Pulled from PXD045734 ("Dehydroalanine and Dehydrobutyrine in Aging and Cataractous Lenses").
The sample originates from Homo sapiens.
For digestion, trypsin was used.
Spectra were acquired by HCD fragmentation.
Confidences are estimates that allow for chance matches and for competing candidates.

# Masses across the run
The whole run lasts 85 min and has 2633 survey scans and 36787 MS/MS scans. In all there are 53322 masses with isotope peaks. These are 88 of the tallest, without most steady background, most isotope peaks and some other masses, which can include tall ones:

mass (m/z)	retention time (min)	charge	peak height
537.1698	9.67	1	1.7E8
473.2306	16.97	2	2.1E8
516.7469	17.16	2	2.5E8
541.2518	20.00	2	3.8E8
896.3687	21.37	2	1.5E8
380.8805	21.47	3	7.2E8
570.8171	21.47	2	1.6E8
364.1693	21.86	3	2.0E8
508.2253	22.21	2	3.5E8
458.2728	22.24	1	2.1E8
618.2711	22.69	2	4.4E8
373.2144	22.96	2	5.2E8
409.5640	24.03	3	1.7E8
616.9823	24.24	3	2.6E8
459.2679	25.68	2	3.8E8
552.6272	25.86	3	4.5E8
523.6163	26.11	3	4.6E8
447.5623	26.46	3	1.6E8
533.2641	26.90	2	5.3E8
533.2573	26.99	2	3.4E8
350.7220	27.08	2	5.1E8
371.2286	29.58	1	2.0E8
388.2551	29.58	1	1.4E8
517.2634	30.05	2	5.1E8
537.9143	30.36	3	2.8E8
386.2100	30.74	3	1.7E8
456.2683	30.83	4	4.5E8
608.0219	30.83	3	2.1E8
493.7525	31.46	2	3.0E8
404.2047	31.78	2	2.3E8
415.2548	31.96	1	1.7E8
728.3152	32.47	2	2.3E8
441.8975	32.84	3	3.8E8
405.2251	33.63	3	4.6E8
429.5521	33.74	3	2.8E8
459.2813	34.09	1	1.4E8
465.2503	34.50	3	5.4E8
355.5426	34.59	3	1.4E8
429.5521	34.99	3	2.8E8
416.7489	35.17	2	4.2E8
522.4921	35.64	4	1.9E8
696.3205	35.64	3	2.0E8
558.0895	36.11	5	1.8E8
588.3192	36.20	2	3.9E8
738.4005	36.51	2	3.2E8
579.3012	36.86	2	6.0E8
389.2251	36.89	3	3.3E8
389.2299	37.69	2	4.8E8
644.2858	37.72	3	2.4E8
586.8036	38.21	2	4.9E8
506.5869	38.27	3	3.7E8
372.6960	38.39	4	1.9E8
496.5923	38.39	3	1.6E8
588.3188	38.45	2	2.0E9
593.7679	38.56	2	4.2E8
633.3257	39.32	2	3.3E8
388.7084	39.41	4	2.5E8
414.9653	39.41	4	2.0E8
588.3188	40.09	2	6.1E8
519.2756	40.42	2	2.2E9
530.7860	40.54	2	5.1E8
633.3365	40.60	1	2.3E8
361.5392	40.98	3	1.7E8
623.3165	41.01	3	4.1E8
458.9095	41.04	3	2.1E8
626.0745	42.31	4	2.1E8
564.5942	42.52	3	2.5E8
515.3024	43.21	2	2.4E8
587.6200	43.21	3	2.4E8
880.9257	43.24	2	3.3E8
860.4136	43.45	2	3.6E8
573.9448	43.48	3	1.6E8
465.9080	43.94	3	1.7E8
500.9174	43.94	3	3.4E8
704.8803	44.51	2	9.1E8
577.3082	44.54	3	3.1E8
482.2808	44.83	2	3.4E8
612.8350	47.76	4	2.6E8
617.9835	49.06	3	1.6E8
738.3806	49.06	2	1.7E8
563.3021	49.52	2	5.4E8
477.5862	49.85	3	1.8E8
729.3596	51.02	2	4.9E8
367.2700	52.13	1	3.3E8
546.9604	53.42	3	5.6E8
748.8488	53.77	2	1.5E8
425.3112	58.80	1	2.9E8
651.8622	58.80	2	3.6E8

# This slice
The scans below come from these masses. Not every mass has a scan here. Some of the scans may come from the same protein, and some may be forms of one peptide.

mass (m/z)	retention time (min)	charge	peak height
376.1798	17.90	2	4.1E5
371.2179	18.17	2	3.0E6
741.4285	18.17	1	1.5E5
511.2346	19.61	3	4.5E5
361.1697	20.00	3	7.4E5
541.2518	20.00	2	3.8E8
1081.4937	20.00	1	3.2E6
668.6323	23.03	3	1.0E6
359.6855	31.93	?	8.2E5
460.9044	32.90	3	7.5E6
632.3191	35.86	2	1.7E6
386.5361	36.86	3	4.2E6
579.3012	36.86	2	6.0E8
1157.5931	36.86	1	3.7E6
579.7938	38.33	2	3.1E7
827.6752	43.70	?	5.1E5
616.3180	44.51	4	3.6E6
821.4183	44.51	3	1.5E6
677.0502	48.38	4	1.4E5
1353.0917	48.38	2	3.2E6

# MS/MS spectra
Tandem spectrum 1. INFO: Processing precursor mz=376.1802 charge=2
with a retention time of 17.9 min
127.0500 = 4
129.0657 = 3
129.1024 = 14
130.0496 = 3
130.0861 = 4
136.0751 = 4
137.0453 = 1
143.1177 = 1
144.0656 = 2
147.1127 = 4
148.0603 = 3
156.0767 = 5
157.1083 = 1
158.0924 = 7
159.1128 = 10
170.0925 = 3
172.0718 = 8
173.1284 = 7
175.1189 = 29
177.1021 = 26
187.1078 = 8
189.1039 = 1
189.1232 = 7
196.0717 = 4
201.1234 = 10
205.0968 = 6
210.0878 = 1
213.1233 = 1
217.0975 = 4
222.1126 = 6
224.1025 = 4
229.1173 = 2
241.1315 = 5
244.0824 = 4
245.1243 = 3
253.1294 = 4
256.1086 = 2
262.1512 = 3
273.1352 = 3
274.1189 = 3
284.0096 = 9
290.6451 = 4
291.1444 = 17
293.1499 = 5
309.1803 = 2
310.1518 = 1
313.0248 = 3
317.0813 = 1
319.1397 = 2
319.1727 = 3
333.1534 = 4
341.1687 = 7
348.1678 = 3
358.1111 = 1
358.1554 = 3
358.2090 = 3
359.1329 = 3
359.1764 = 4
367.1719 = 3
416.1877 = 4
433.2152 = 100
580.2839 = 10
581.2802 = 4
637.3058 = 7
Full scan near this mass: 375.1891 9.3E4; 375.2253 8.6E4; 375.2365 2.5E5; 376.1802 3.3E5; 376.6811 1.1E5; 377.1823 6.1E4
Peaks accounted for: 433.2152 = y5; 175.1189 = y1; 177.1021 = internal-GF-CO; 291.1444 = a4; 580.2839 = y6; 172.0718 = b3; 158.0924 = y1-NH3; 637.3058 = y7; 205.0968 = internal-GF; 290.6451 = y6²⁺; 416.1877 = y5-NH3; 319.1727 = y3; 367.1719 = precursor-H2O²⁺; 245.1243 = y2-NH3; 262.1512 = y2; 358.1554 = b5-H2O; 319.1397 = b4; 157.1083 = y1-H2O; 310.1518 = y7-H2O²⁺
Candidates:
- GGGFGGGSR: 0.99

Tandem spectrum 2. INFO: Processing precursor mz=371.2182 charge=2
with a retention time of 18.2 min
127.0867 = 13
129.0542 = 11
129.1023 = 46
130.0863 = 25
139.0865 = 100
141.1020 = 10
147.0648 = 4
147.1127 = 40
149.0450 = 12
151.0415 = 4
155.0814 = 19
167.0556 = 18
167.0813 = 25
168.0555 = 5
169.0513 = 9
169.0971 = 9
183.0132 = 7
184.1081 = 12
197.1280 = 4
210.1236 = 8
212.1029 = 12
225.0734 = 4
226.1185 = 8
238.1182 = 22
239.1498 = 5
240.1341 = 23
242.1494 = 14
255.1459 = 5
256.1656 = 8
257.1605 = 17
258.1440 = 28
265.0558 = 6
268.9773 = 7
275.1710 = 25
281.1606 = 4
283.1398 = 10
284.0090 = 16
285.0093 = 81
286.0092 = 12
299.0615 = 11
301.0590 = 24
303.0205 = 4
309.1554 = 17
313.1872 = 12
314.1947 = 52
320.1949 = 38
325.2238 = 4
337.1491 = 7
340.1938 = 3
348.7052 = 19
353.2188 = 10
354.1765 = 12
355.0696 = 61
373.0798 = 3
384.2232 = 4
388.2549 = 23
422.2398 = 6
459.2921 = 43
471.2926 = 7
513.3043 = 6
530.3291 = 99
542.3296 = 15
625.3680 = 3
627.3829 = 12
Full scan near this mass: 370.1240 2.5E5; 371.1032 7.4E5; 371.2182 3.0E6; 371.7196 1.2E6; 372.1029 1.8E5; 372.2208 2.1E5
Peaks accounted for: 530.3291 = y5; 314.1947 = y6²⁺; 129.1023 = y1-H2O; 459.2921 = y4; 147.1127 = y1; 258.1440 = y2-NH3; 275.1710 = y2; 130.0863 = y1-NH3; 240.1341 = internal-PAA; 388.2549 = y3; 257.1605 = y2-H2O; 354.1765 = b4; 313.1872 = internal-AIQ; 212.1029 = b2; 184.1081 = a2; 627.3829 = y6; 353.2188 = internal-PAAI; 283.1398 = b3; 256.1656 = internal-AAI; 513.3043 = y5-NH3; 255.1459 = a3; 384.2232 = internal-AAIQ
Candidates:
- [Carbamidomethyl]-GPAAIQK: 0.85

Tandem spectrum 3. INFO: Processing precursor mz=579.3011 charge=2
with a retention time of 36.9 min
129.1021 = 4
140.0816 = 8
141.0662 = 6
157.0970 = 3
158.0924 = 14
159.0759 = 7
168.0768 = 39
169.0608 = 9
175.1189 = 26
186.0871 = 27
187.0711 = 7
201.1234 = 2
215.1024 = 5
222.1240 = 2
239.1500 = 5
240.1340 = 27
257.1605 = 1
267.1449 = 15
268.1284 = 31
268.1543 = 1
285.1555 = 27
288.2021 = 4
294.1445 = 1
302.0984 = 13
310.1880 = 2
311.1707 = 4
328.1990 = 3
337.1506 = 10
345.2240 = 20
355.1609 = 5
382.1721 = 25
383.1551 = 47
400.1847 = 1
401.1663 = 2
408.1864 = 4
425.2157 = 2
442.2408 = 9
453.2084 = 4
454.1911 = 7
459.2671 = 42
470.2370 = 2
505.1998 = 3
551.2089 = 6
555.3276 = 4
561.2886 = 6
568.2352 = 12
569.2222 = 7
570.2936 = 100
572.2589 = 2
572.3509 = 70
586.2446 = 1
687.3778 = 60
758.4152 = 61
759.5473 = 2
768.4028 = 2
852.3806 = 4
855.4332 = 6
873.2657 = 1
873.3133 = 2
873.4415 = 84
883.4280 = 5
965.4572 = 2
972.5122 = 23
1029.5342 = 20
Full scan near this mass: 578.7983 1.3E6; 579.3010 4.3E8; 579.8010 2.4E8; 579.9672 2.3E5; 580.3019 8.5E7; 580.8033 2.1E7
Peaks accounted for: 570.2936 = precursor-H2O²⁺; 873.4415 = y8; 572.3509 = y5; 758.4152 = y7; 687.3778 = y6; 383.1551 = b4-NH3; 459.2671 = y4; 168.0768 = b2-H2O; 268.1284 = b3-NH3; 186.0871 = b2; 285.1555 = b3; 175.1189 = y1; 382.1721 = b4-H2O; 972.5122 = y9; 345.2240 = y3; 1029.5342 = y10; 267.1449 = b3-H2O; 158.0924 = a2; 302.0984 = internal-DAD; 568.2352 = b6-H2O; 169.0608 = b2-NH3; 442.2408 = y4-NH3; 159.0759 = internal-DA-CO; 454.1911 = b5-NH3; 187.0711 = internal-DA; 569.2222 = b6-NH3; 855.4332 = y8-H2O; 215.1024 = internal-VD; 288.2021 = y2; 129.1021 = internal-GV-CO; 852.3806 = b9-H2O; 453.2084 = b5-H2O; 555.3276 = y5-NH3; 328.1990 = y3-NH3; 157.0970 = internal-GV; 401.1663 = internal-VDAD; 257.1605 = a3; 400.1847 = b4; 586.2446 = b6
Candidates:
- QGVDADINGLR: 0.99

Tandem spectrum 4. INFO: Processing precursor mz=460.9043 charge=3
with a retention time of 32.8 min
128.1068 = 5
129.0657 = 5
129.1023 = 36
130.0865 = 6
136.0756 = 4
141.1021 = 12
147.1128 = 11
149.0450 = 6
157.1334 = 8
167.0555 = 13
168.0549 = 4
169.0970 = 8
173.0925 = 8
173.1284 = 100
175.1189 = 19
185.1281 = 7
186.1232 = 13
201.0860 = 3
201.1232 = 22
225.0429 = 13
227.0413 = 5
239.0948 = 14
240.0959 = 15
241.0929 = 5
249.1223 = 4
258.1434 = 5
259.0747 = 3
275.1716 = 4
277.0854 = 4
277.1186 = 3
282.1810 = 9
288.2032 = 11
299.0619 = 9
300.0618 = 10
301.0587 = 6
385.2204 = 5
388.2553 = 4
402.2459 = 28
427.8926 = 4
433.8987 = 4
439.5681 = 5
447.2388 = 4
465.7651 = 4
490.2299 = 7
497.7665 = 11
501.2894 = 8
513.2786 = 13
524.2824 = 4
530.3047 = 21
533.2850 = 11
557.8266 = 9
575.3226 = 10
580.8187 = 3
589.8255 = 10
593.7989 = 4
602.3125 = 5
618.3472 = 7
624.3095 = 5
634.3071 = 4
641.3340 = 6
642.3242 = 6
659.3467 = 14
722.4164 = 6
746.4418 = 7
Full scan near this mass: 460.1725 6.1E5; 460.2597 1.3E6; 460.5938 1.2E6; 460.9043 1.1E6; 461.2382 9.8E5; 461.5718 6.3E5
Peaks accounted for: 402.2459 = y3; 530.3047 = y4; 175.1189 = y1; 659.3467 = y5; 513.2786 = y4-NH3; 141.1021 = b2-H2O²⁺; 288.2032 = y2; 575.3226 = b4; 282.1810 = b2-NH3; 490.2299 = b7²⁺; 641.3340 = y5-H2O; 642.3242 = y5-NH3; 602.3125 = y9-CH4SO²⁺; 385.2204 = y3-NH3; 439.5681 = precursor-CH4SO³⁺; 634.3071 = y9²⁺
Candidates:
- IK[Carbamidomethyl]FEM[Oxidation]EQNLR: 0.40
- [Carbamidomethyl]-IKFEM[Oxidation]EQNLR: 0.30
The doubt is over which residue is modified.

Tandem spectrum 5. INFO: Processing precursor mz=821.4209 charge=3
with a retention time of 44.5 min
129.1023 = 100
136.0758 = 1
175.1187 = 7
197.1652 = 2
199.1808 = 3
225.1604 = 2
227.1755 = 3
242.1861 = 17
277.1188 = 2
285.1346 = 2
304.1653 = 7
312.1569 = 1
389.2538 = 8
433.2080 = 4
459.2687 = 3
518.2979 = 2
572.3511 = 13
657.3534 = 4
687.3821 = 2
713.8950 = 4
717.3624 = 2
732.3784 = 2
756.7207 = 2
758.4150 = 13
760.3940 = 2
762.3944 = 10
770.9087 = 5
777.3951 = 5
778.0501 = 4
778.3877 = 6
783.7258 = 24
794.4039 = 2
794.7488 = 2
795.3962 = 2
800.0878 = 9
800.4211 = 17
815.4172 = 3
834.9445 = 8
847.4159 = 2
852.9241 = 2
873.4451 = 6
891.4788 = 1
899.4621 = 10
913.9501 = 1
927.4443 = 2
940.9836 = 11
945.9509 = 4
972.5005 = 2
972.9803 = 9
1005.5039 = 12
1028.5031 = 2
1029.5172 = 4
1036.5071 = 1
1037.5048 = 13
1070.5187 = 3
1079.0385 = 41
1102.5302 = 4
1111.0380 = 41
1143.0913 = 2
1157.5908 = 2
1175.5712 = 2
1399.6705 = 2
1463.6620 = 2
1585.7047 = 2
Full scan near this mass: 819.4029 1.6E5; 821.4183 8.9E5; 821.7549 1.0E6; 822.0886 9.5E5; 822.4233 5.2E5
Compared with scan 3, the neutral mass is about 1304.65 Da heavier. Recurring here: that scan's y1, y4, y5, y6, y7, y8, y9 and y10.
Peaks accounted for: 1111.0380 = y19²⁺; 1079.0385 = b19-H2O²⁺; 783.7258 = y20³⁺; 242.1861 = b2; 800.4211 = precursor-CH4SO³⁺ 13C; 572.3511 = y5; 1037.5048 = y18²⁺; 758.4150 = y7; 1005.5039 = y18-CH4SO²⁺; 940.9836 = y17-CH4SO²⁺; 899.4621 = y16²⁺; 762.3944 = y14-NH3²⁺; 972.9803 = y17²⁺; 800.0878 = precursor-CH4SO³⁺; 834.9445 = y15²⁺; 389.2538 = b3; 175.1187 = y1; 873.4451 = y8; 770.9087 = y14²⁺; 713.8950 = y13²⁺; 1029.5172 = y10; 657.3534 = y12²⁺; 945.9509 = b16²⁺; 1102.5302 = y19-NH3²⁺; 815.4172 = precursor-H2O³⁺; 459.2687 = y4; 1157.5908 = y11; 277.1188 = internal-FE; 225.1604 = b2-NH3; 1028.5031 = y18-H2O²⁺; 717.3624 = b11²⁺; 687.3821 = y6; 852.9241 = b14²⁺; 518.2979 = b4; 972.5005 = y9; 795.3962 = b13²⁺
Candidates:
- IKFEM[Oxidation]EQNLRQGVDADINGLR: 0.99

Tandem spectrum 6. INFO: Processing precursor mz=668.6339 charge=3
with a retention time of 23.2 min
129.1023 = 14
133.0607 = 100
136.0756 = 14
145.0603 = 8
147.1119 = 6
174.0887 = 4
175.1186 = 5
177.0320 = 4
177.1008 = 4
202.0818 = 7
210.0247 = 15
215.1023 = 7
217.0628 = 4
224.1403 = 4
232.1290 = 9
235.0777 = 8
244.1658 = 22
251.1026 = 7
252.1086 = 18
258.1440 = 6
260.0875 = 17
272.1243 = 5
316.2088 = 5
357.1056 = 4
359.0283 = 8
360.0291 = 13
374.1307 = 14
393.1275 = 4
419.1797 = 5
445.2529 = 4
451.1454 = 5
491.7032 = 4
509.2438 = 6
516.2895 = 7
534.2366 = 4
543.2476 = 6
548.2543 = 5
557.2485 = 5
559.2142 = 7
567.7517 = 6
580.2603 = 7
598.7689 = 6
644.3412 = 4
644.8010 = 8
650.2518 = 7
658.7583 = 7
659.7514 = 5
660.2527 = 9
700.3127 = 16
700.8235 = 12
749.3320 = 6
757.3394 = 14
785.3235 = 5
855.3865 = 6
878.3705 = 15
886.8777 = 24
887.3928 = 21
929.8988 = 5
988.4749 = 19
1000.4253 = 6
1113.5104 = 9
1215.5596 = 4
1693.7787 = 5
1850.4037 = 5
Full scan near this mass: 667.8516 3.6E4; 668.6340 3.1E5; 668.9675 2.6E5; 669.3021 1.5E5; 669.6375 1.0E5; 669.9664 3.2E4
Peaks accounted for: 133.0607 = y1; 886.8777 = b16²⁺; 252.1086 = b2; 260.0875 = internal-SGD; 700.3127 = b12²⁺; 878.3705 = b16-NH3²⁺; 374.1307 = internal-NSGD; 757.3394 = b13²⁺; 232.1290 = y2; 1113.5104 = b9; 215.1023 = y2-NH3; 509.2438 = b4; 598.7689 = b10-H2O²⁺; 1000.4253 = b8; 272.1243 = internal-GDV; 785.3235 = b6; 548.2543 = b9-H2O²⁺; 557.2485 = b9²⁺; 491.7032 = b8-H2O²⁺
Candidates:
- NHKEEM[Oxidation]SQLTGQNSGDVN: 0.99

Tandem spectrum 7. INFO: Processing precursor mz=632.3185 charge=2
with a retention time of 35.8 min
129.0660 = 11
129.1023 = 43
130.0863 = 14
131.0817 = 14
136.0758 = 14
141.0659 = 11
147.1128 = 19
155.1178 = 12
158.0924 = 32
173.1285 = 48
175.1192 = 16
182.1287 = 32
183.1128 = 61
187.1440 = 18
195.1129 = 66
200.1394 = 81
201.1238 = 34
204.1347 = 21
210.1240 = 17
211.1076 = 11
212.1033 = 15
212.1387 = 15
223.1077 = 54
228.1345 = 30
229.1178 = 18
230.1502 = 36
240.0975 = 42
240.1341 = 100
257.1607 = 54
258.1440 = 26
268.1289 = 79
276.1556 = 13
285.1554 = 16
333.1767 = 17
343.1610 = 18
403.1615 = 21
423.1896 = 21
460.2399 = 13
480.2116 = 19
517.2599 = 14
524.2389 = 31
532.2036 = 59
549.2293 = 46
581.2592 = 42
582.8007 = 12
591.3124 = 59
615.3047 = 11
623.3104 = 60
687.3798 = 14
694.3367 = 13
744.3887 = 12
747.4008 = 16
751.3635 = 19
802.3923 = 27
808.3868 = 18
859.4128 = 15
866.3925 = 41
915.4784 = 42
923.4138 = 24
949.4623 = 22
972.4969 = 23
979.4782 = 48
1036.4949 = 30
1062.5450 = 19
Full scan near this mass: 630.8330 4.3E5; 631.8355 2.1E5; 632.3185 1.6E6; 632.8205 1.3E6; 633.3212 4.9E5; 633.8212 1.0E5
Peaks accounted for: 200.1394 = a2; 623.3104 = precursor-H2O²⁺; 129.1023 = y1-H2O; 581.2592 = y4; 1036.4949 = y8; 228.1345 = b2; 923.4138 = y7; 972.4969 = y8-CH4SO; 480.2116 = y3; 147.1128 = y1; 343.1610 = internal-LDN; 808.3868 = y6; 333.1767 = y2; 210.1240 = b2-H2O; 859.4128 = y7-CH4SO; 130.0863 = y1-NH3; 517.2599 = y4-CH4SO; 694.3367 = y5; 744.3887 = y6-CH4SO; 211.1076 = b2-NH3
Candidates:
- QVLDNLTM[Oxidation]E[Carbamidomethyl]K: 0.35
- QVLD[Carbamidomethyl]NLTM[Oxidation]EK: 0.20
- [Carbamidomethyl]-QVLDNLTM[Oxidation]EK: 0.05
The doubt is over which residue is modified.

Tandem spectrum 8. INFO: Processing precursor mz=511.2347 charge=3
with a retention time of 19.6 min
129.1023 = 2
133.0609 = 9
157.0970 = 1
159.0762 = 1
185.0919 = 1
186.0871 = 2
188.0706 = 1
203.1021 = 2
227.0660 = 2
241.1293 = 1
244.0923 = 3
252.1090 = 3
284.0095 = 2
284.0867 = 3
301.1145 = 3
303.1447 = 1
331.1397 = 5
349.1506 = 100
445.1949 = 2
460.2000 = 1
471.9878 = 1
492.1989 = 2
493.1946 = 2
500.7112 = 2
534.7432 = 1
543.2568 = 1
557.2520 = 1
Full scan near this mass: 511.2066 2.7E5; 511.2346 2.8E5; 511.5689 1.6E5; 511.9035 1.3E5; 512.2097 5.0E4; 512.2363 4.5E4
Compared with scan 6, this peptide measures about 472.20 Da lighter. Shared peaks include scan 6's b2, b9²⁺ and y1.
Peaks accounted for: 133.0609 = y1; 244.0923 = y2-NH3; 252.1090 = b2; 301.1145 = y3-NH3; 500.7112 = b8²⁺; 492.1989 = b8-NH3²⁺; 557.2520 = b9²⁺
Candidates:
- NHKEEM[Oxidation]SQLTGQN: 0.80

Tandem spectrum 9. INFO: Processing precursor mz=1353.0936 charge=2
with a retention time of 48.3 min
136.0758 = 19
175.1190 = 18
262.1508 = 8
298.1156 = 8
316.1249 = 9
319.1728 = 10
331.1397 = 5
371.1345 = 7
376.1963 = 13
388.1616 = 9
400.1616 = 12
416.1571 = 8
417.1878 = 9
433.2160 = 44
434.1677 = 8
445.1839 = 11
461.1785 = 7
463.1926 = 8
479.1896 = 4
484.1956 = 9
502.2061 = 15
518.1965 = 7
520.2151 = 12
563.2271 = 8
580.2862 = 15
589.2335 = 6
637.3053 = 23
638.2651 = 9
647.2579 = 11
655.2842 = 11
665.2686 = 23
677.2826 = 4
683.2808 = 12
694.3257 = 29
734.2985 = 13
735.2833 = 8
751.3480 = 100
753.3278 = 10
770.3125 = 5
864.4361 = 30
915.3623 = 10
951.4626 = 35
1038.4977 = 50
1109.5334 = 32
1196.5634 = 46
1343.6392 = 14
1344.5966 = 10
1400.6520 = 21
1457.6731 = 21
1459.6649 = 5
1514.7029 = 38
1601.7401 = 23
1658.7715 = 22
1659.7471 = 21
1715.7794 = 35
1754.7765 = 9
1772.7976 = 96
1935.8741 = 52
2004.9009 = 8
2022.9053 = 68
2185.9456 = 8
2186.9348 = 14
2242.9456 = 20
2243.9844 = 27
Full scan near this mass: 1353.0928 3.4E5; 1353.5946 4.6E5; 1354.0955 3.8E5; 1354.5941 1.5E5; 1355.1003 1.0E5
Compared with scan 1, this peptide measures about 1953.83 Da heavier. Recurring here: scan 1's y1, y2, y3, y5, y6 and y7.
Peaks accounted for: 751.3480 = y9; 1772.7976 = y22; 2022.9053 = y24; 1935.8741 = y23; 1038.4977 = y12; 1196.5634 = y14; 433.2160 = y5; 1514.7029 = y18; 951.4626 = y11; 1715.7794 = y21; 1109.5334 = y13; 864.4361 = y10; 694.3257 = y8; 1601.7401 = y19; 665.2686 = b8-H2O; 637.3053 = y7; 1658.7715 = y20; 1457.6731 = y17; 1400.6520 = y16; 2242.9456 = y26; 136.0758 = imm(Y); 175.1190 = y1; 502.2061 = b7-H2O; 580.2862 = y6; 1343.6392 = y15; 2186.9348 = y25 13C; 376.1963 = y4; 683.2808 = b8; 520.2151 = b7; 655.2842 = a8; 445.1839 = b6-H2O; 319.1728 = y3; 915.3623 = b10-H2O; 316.1249 = b5; 1754.7765 = y22-H2O; 298.1156 = b5-H2O; 262.1508 = y2; 2004.9009 = y24-H2O; 463.1926 = b6; 2185.9456 = y25; 770.3125 = b9
Candidates:
- GGGGSFGYSYGGGSGGGFSASSLGGGFGGGSR: 0.99

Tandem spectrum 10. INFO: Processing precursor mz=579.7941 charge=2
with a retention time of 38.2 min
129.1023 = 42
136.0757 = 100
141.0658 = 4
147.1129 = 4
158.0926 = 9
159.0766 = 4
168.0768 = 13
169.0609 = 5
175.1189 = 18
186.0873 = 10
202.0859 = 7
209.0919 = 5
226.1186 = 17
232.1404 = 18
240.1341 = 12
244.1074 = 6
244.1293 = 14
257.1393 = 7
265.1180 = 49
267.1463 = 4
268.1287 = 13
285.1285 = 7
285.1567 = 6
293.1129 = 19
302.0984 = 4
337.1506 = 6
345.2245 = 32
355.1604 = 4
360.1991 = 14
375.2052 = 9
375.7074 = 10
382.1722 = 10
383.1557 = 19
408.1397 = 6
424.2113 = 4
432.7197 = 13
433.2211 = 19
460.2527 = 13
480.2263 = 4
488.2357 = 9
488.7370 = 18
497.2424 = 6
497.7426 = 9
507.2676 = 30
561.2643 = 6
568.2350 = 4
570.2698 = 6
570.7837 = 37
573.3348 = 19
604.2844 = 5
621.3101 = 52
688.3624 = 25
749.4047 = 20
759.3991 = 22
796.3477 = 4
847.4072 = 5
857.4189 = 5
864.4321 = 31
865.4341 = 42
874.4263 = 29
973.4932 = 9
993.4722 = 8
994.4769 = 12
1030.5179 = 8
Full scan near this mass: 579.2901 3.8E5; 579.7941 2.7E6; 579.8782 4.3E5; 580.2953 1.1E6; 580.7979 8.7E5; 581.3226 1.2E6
Relative to scan 3, this peptide measures about 0.99 Da heavier. The peaks in common include that scan's b2, b3, y1 and y3. Shifted by that mass: that scan's y4 to 460.2527, y5 to 573.3348, y6 to 688.3624, y7 to 759.3991, y8 to 874.4263.
Peaks accounted for: 570.7837 = precursor-H2O²⁺; 345.2245 = y3; 874.4263 = y8; 688.3624 = y6; 759.3991 = y7; 383.1557 = b4-NH3; 573.3348 = y5; 175.1189 = y1; 268.1287 = b3-NH3; 460.2527 = y4; 168.0768 = b2-H2O; 382.1722 = b4-H2O; 186.0873 = b2; 158.0926 = a2; 973.4932 = y9; 1030.5179 = y10; 285.1567 = b3; 169.0609 = b2-NH3; 267.1463 = b3-H2O; 302.0984 = internal-DAD; 568.2350 = b6-H2O; 796.3477 = b8-H2O
Candidates:
- QGVDADIN[Deamidated]GLR: 0.99

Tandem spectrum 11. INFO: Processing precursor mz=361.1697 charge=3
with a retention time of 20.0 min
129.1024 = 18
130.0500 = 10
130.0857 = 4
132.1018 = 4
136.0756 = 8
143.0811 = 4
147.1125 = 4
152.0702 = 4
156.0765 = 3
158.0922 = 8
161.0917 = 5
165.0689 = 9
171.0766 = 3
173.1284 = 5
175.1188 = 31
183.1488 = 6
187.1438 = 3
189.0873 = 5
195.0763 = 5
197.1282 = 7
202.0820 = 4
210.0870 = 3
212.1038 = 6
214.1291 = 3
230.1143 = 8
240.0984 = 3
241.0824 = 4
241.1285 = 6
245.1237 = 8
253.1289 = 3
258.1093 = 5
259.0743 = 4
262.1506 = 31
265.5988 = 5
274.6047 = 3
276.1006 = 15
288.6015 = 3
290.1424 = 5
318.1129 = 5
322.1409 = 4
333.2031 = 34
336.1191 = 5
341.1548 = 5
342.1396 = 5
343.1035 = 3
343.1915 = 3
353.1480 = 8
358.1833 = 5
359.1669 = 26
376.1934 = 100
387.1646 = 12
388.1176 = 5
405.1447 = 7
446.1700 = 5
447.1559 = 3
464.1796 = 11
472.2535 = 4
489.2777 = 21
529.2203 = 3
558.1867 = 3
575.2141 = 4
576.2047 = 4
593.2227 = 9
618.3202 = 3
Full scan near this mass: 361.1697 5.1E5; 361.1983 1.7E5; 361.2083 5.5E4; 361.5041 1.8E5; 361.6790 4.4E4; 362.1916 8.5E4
Peaks accounted for: 376.1934 = y3; 262.1506 = y2; 175.1188 = y1; 359.1669 = y3-NH3; 489.2777 = y4; 276.1006 = internal-M[Oxidation]Q; 464.1796 = b4; 593.2227 = b5; 230.1143 = internal-QE-CO; 158.0922 = y1-NH3; 245.1237 = y2-NH3; 405.1447 = internal-M[Oxidation]QE; 258.1093 = internal-QE; 189.0873 = b2; 318.1129 = b3-H2O; 336.1191 = b3; 358.1833 = y3-H2O; 161.0917 = a2; 446.1700 = b4-H2O; 472.2535 = y4-NH3; 575.2141 = b5-H2O; 202.0820 = internal-NS; 447.1559 = b4-NH3; 618.3202 = y5; 171.0766 = b2-H2O; 240.0984 = internal-QE-H2O
Candidates:
- STM[Oxidation]QELNSR: 0.99

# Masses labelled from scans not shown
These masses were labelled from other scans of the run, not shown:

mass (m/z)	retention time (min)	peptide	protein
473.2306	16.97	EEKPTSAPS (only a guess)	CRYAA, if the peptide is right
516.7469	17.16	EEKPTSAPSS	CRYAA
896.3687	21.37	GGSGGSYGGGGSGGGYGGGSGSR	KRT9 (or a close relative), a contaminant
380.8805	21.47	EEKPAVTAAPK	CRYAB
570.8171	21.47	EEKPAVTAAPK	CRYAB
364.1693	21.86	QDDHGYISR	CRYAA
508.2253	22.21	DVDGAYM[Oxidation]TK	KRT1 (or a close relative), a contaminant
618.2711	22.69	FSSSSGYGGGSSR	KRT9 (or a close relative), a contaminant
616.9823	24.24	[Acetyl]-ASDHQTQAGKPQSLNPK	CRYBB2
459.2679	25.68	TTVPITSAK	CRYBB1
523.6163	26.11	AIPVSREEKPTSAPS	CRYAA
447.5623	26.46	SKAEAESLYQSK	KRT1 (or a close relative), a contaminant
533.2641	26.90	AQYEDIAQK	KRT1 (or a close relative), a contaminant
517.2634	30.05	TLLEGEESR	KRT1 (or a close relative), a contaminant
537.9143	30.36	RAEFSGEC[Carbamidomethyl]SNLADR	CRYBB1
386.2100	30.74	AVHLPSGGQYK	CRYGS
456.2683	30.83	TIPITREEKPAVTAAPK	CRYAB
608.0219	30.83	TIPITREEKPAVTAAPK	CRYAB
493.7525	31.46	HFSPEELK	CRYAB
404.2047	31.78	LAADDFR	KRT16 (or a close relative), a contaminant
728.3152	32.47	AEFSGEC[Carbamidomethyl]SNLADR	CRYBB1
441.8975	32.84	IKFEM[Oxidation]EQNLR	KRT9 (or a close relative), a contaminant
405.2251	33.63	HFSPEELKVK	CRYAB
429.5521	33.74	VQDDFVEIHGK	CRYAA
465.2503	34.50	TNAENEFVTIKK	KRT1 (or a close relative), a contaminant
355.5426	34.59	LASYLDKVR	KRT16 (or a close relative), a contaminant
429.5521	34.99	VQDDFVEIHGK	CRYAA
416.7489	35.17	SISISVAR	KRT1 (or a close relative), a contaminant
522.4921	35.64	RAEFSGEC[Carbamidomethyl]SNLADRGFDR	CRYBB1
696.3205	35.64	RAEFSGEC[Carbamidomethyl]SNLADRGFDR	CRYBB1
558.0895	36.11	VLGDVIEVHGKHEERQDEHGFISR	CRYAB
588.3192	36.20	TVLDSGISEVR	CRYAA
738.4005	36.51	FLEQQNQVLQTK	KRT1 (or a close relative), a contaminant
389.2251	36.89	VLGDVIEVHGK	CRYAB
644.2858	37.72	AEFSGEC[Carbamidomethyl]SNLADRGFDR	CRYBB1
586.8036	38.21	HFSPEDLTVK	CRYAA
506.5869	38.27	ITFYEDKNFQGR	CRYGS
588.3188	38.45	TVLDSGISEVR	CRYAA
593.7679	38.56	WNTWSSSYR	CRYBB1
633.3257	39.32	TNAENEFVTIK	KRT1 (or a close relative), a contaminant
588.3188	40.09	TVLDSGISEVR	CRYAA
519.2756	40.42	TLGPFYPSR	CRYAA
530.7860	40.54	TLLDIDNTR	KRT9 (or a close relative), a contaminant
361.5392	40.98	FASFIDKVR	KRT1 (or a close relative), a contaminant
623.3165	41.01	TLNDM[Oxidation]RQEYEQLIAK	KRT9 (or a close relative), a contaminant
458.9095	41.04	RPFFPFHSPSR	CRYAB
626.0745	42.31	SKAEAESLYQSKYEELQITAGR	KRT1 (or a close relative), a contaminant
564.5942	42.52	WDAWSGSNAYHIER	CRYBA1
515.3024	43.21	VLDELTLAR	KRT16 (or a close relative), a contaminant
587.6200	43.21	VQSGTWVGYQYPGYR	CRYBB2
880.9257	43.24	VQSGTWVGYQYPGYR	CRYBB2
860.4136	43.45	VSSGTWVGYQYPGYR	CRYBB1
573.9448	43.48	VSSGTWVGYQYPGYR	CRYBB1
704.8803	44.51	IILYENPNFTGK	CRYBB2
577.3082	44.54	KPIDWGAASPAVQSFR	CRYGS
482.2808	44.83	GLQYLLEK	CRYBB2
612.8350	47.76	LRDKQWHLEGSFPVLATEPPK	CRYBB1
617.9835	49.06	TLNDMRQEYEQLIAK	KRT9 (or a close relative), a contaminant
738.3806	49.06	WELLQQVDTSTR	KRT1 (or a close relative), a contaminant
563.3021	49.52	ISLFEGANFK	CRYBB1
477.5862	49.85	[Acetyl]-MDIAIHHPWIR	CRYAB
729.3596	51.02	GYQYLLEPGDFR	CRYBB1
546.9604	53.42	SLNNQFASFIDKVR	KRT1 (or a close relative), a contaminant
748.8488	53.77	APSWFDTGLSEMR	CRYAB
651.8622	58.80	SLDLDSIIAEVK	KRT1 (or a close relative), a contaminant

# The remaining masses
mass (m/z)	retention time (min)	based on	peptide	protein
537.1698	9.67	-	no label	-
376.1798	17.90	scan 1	GGGFGGGSR	KRT9 (or a close relative), a contaminant
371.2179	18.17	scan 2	[Carbamidomethyl]-GPAAIQK	KRT9 (or a close relative), a contaminant
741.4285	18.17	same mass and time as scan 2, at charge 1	[Carbamidomethyl]-GPAAIQK	KRT9 (or a close relative), a contaminant
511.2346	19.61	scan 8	NHKEEM[Oxidation]SQLTGQN (uncertain)	KRT9 (or a close relative), a contaminant, if the peptide is right
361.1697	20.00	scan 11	STM[Oxidation]QELNSR	KRT9 (or a close relative), a contaminant
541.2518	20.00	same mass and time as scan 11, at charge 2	STM[Oxidation]QELNSR	KRT9 (or a close relative), a contaminant
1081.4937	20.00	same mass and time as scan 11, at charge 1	STM[Oxidation]QELNSR	KRT9 (or a close relative), a contaminant
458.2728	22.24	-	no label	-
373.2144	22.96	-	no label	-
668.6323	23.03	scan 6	NHKEEM[Oxidation]SQLTGQNSGDVN	KRT9 (or a close relative), a contaminant
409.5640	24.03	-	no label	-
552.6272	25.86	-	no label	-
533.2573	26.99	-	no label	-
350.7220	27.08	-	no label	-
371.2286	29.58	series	probably an ethoxylated polymer, in a series 44.026 Da apart in neutral mass	-
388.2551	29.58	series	probably an ethoxylated polymer, in a series 44.026 Da apart in neutral mass	-
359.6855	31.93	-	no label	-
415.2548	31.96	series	probably an ethoxylated polymer, in a series 44.026 Da apart in neutral mass	-
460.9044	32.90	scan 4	IK[Carbamidomethyl]FEM[Oxidation]EQNLR (only a guess)	KRT9 (or a close relative), a contaminant, if the peptide is right
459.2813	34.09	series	probably an ethoxylated polymer, in a series 44.026 Da apart in neutral mass	-
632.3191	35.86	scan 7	QVLDNLTM[Oxidation]E[Carbamidomethyl]K (only a guess)	KRT9 (or a close relative), a contaminant, if the peptide is right
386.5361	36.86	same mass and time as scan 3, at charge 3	QGVDADINGLR	KRT9 (or a close relative), a contaminant
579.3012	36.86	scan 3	QGVDADINGLR	KRT9 (or a close relative), a contaminant
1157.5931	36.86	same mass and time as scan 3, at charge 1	QGVDADINGLR	KRT9 (or a close relative), a contaminant
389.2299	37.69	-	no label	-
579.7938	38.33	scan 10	QGVDADIN[Deamidated]GLR	KRT9 (or a close relative), a contaminant
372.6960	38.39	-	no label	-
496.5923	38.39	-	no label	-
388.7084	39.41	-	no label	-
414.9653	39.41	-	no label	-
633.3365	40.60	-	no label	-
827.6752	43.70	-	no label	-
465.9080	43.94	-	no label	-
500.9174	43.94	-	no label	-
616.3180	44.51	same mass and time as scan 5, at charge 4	IKFEM[Oxidation]EQNLRQGVDADINGLR	KRT9 (or a close relative), a contaminant
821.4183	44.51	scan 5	IKFEM[Oxidation]EQNLRQGVDADINGLR	KRT9 (or a close relative), a contaminant
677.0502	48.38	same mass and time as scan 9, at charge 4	GGGGSFGYSYGGGSGGGFSASSLGGGFGGGSR	KRT9 (or a close relative), a contaminant
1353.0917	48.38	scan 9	GGGGSFGYSYGGGSGGGFSASSLGGGFGGGSR	KRT9 (or a close relative), a contaminant
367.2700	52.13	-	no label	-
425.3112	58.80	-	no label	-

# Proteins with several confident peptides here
- Scans 1, 2, 3, 5, 6, 9, 10 and 11: 7 peptides of Keratin, type I cytoskeletal 9 (KRT9, P35527), a common contaminant. These scans cover residues 64-95, 155-163, 193-199, 241-261 and 291-308 of its 623 residues. Scans 4, 7 and 8 may belong here too.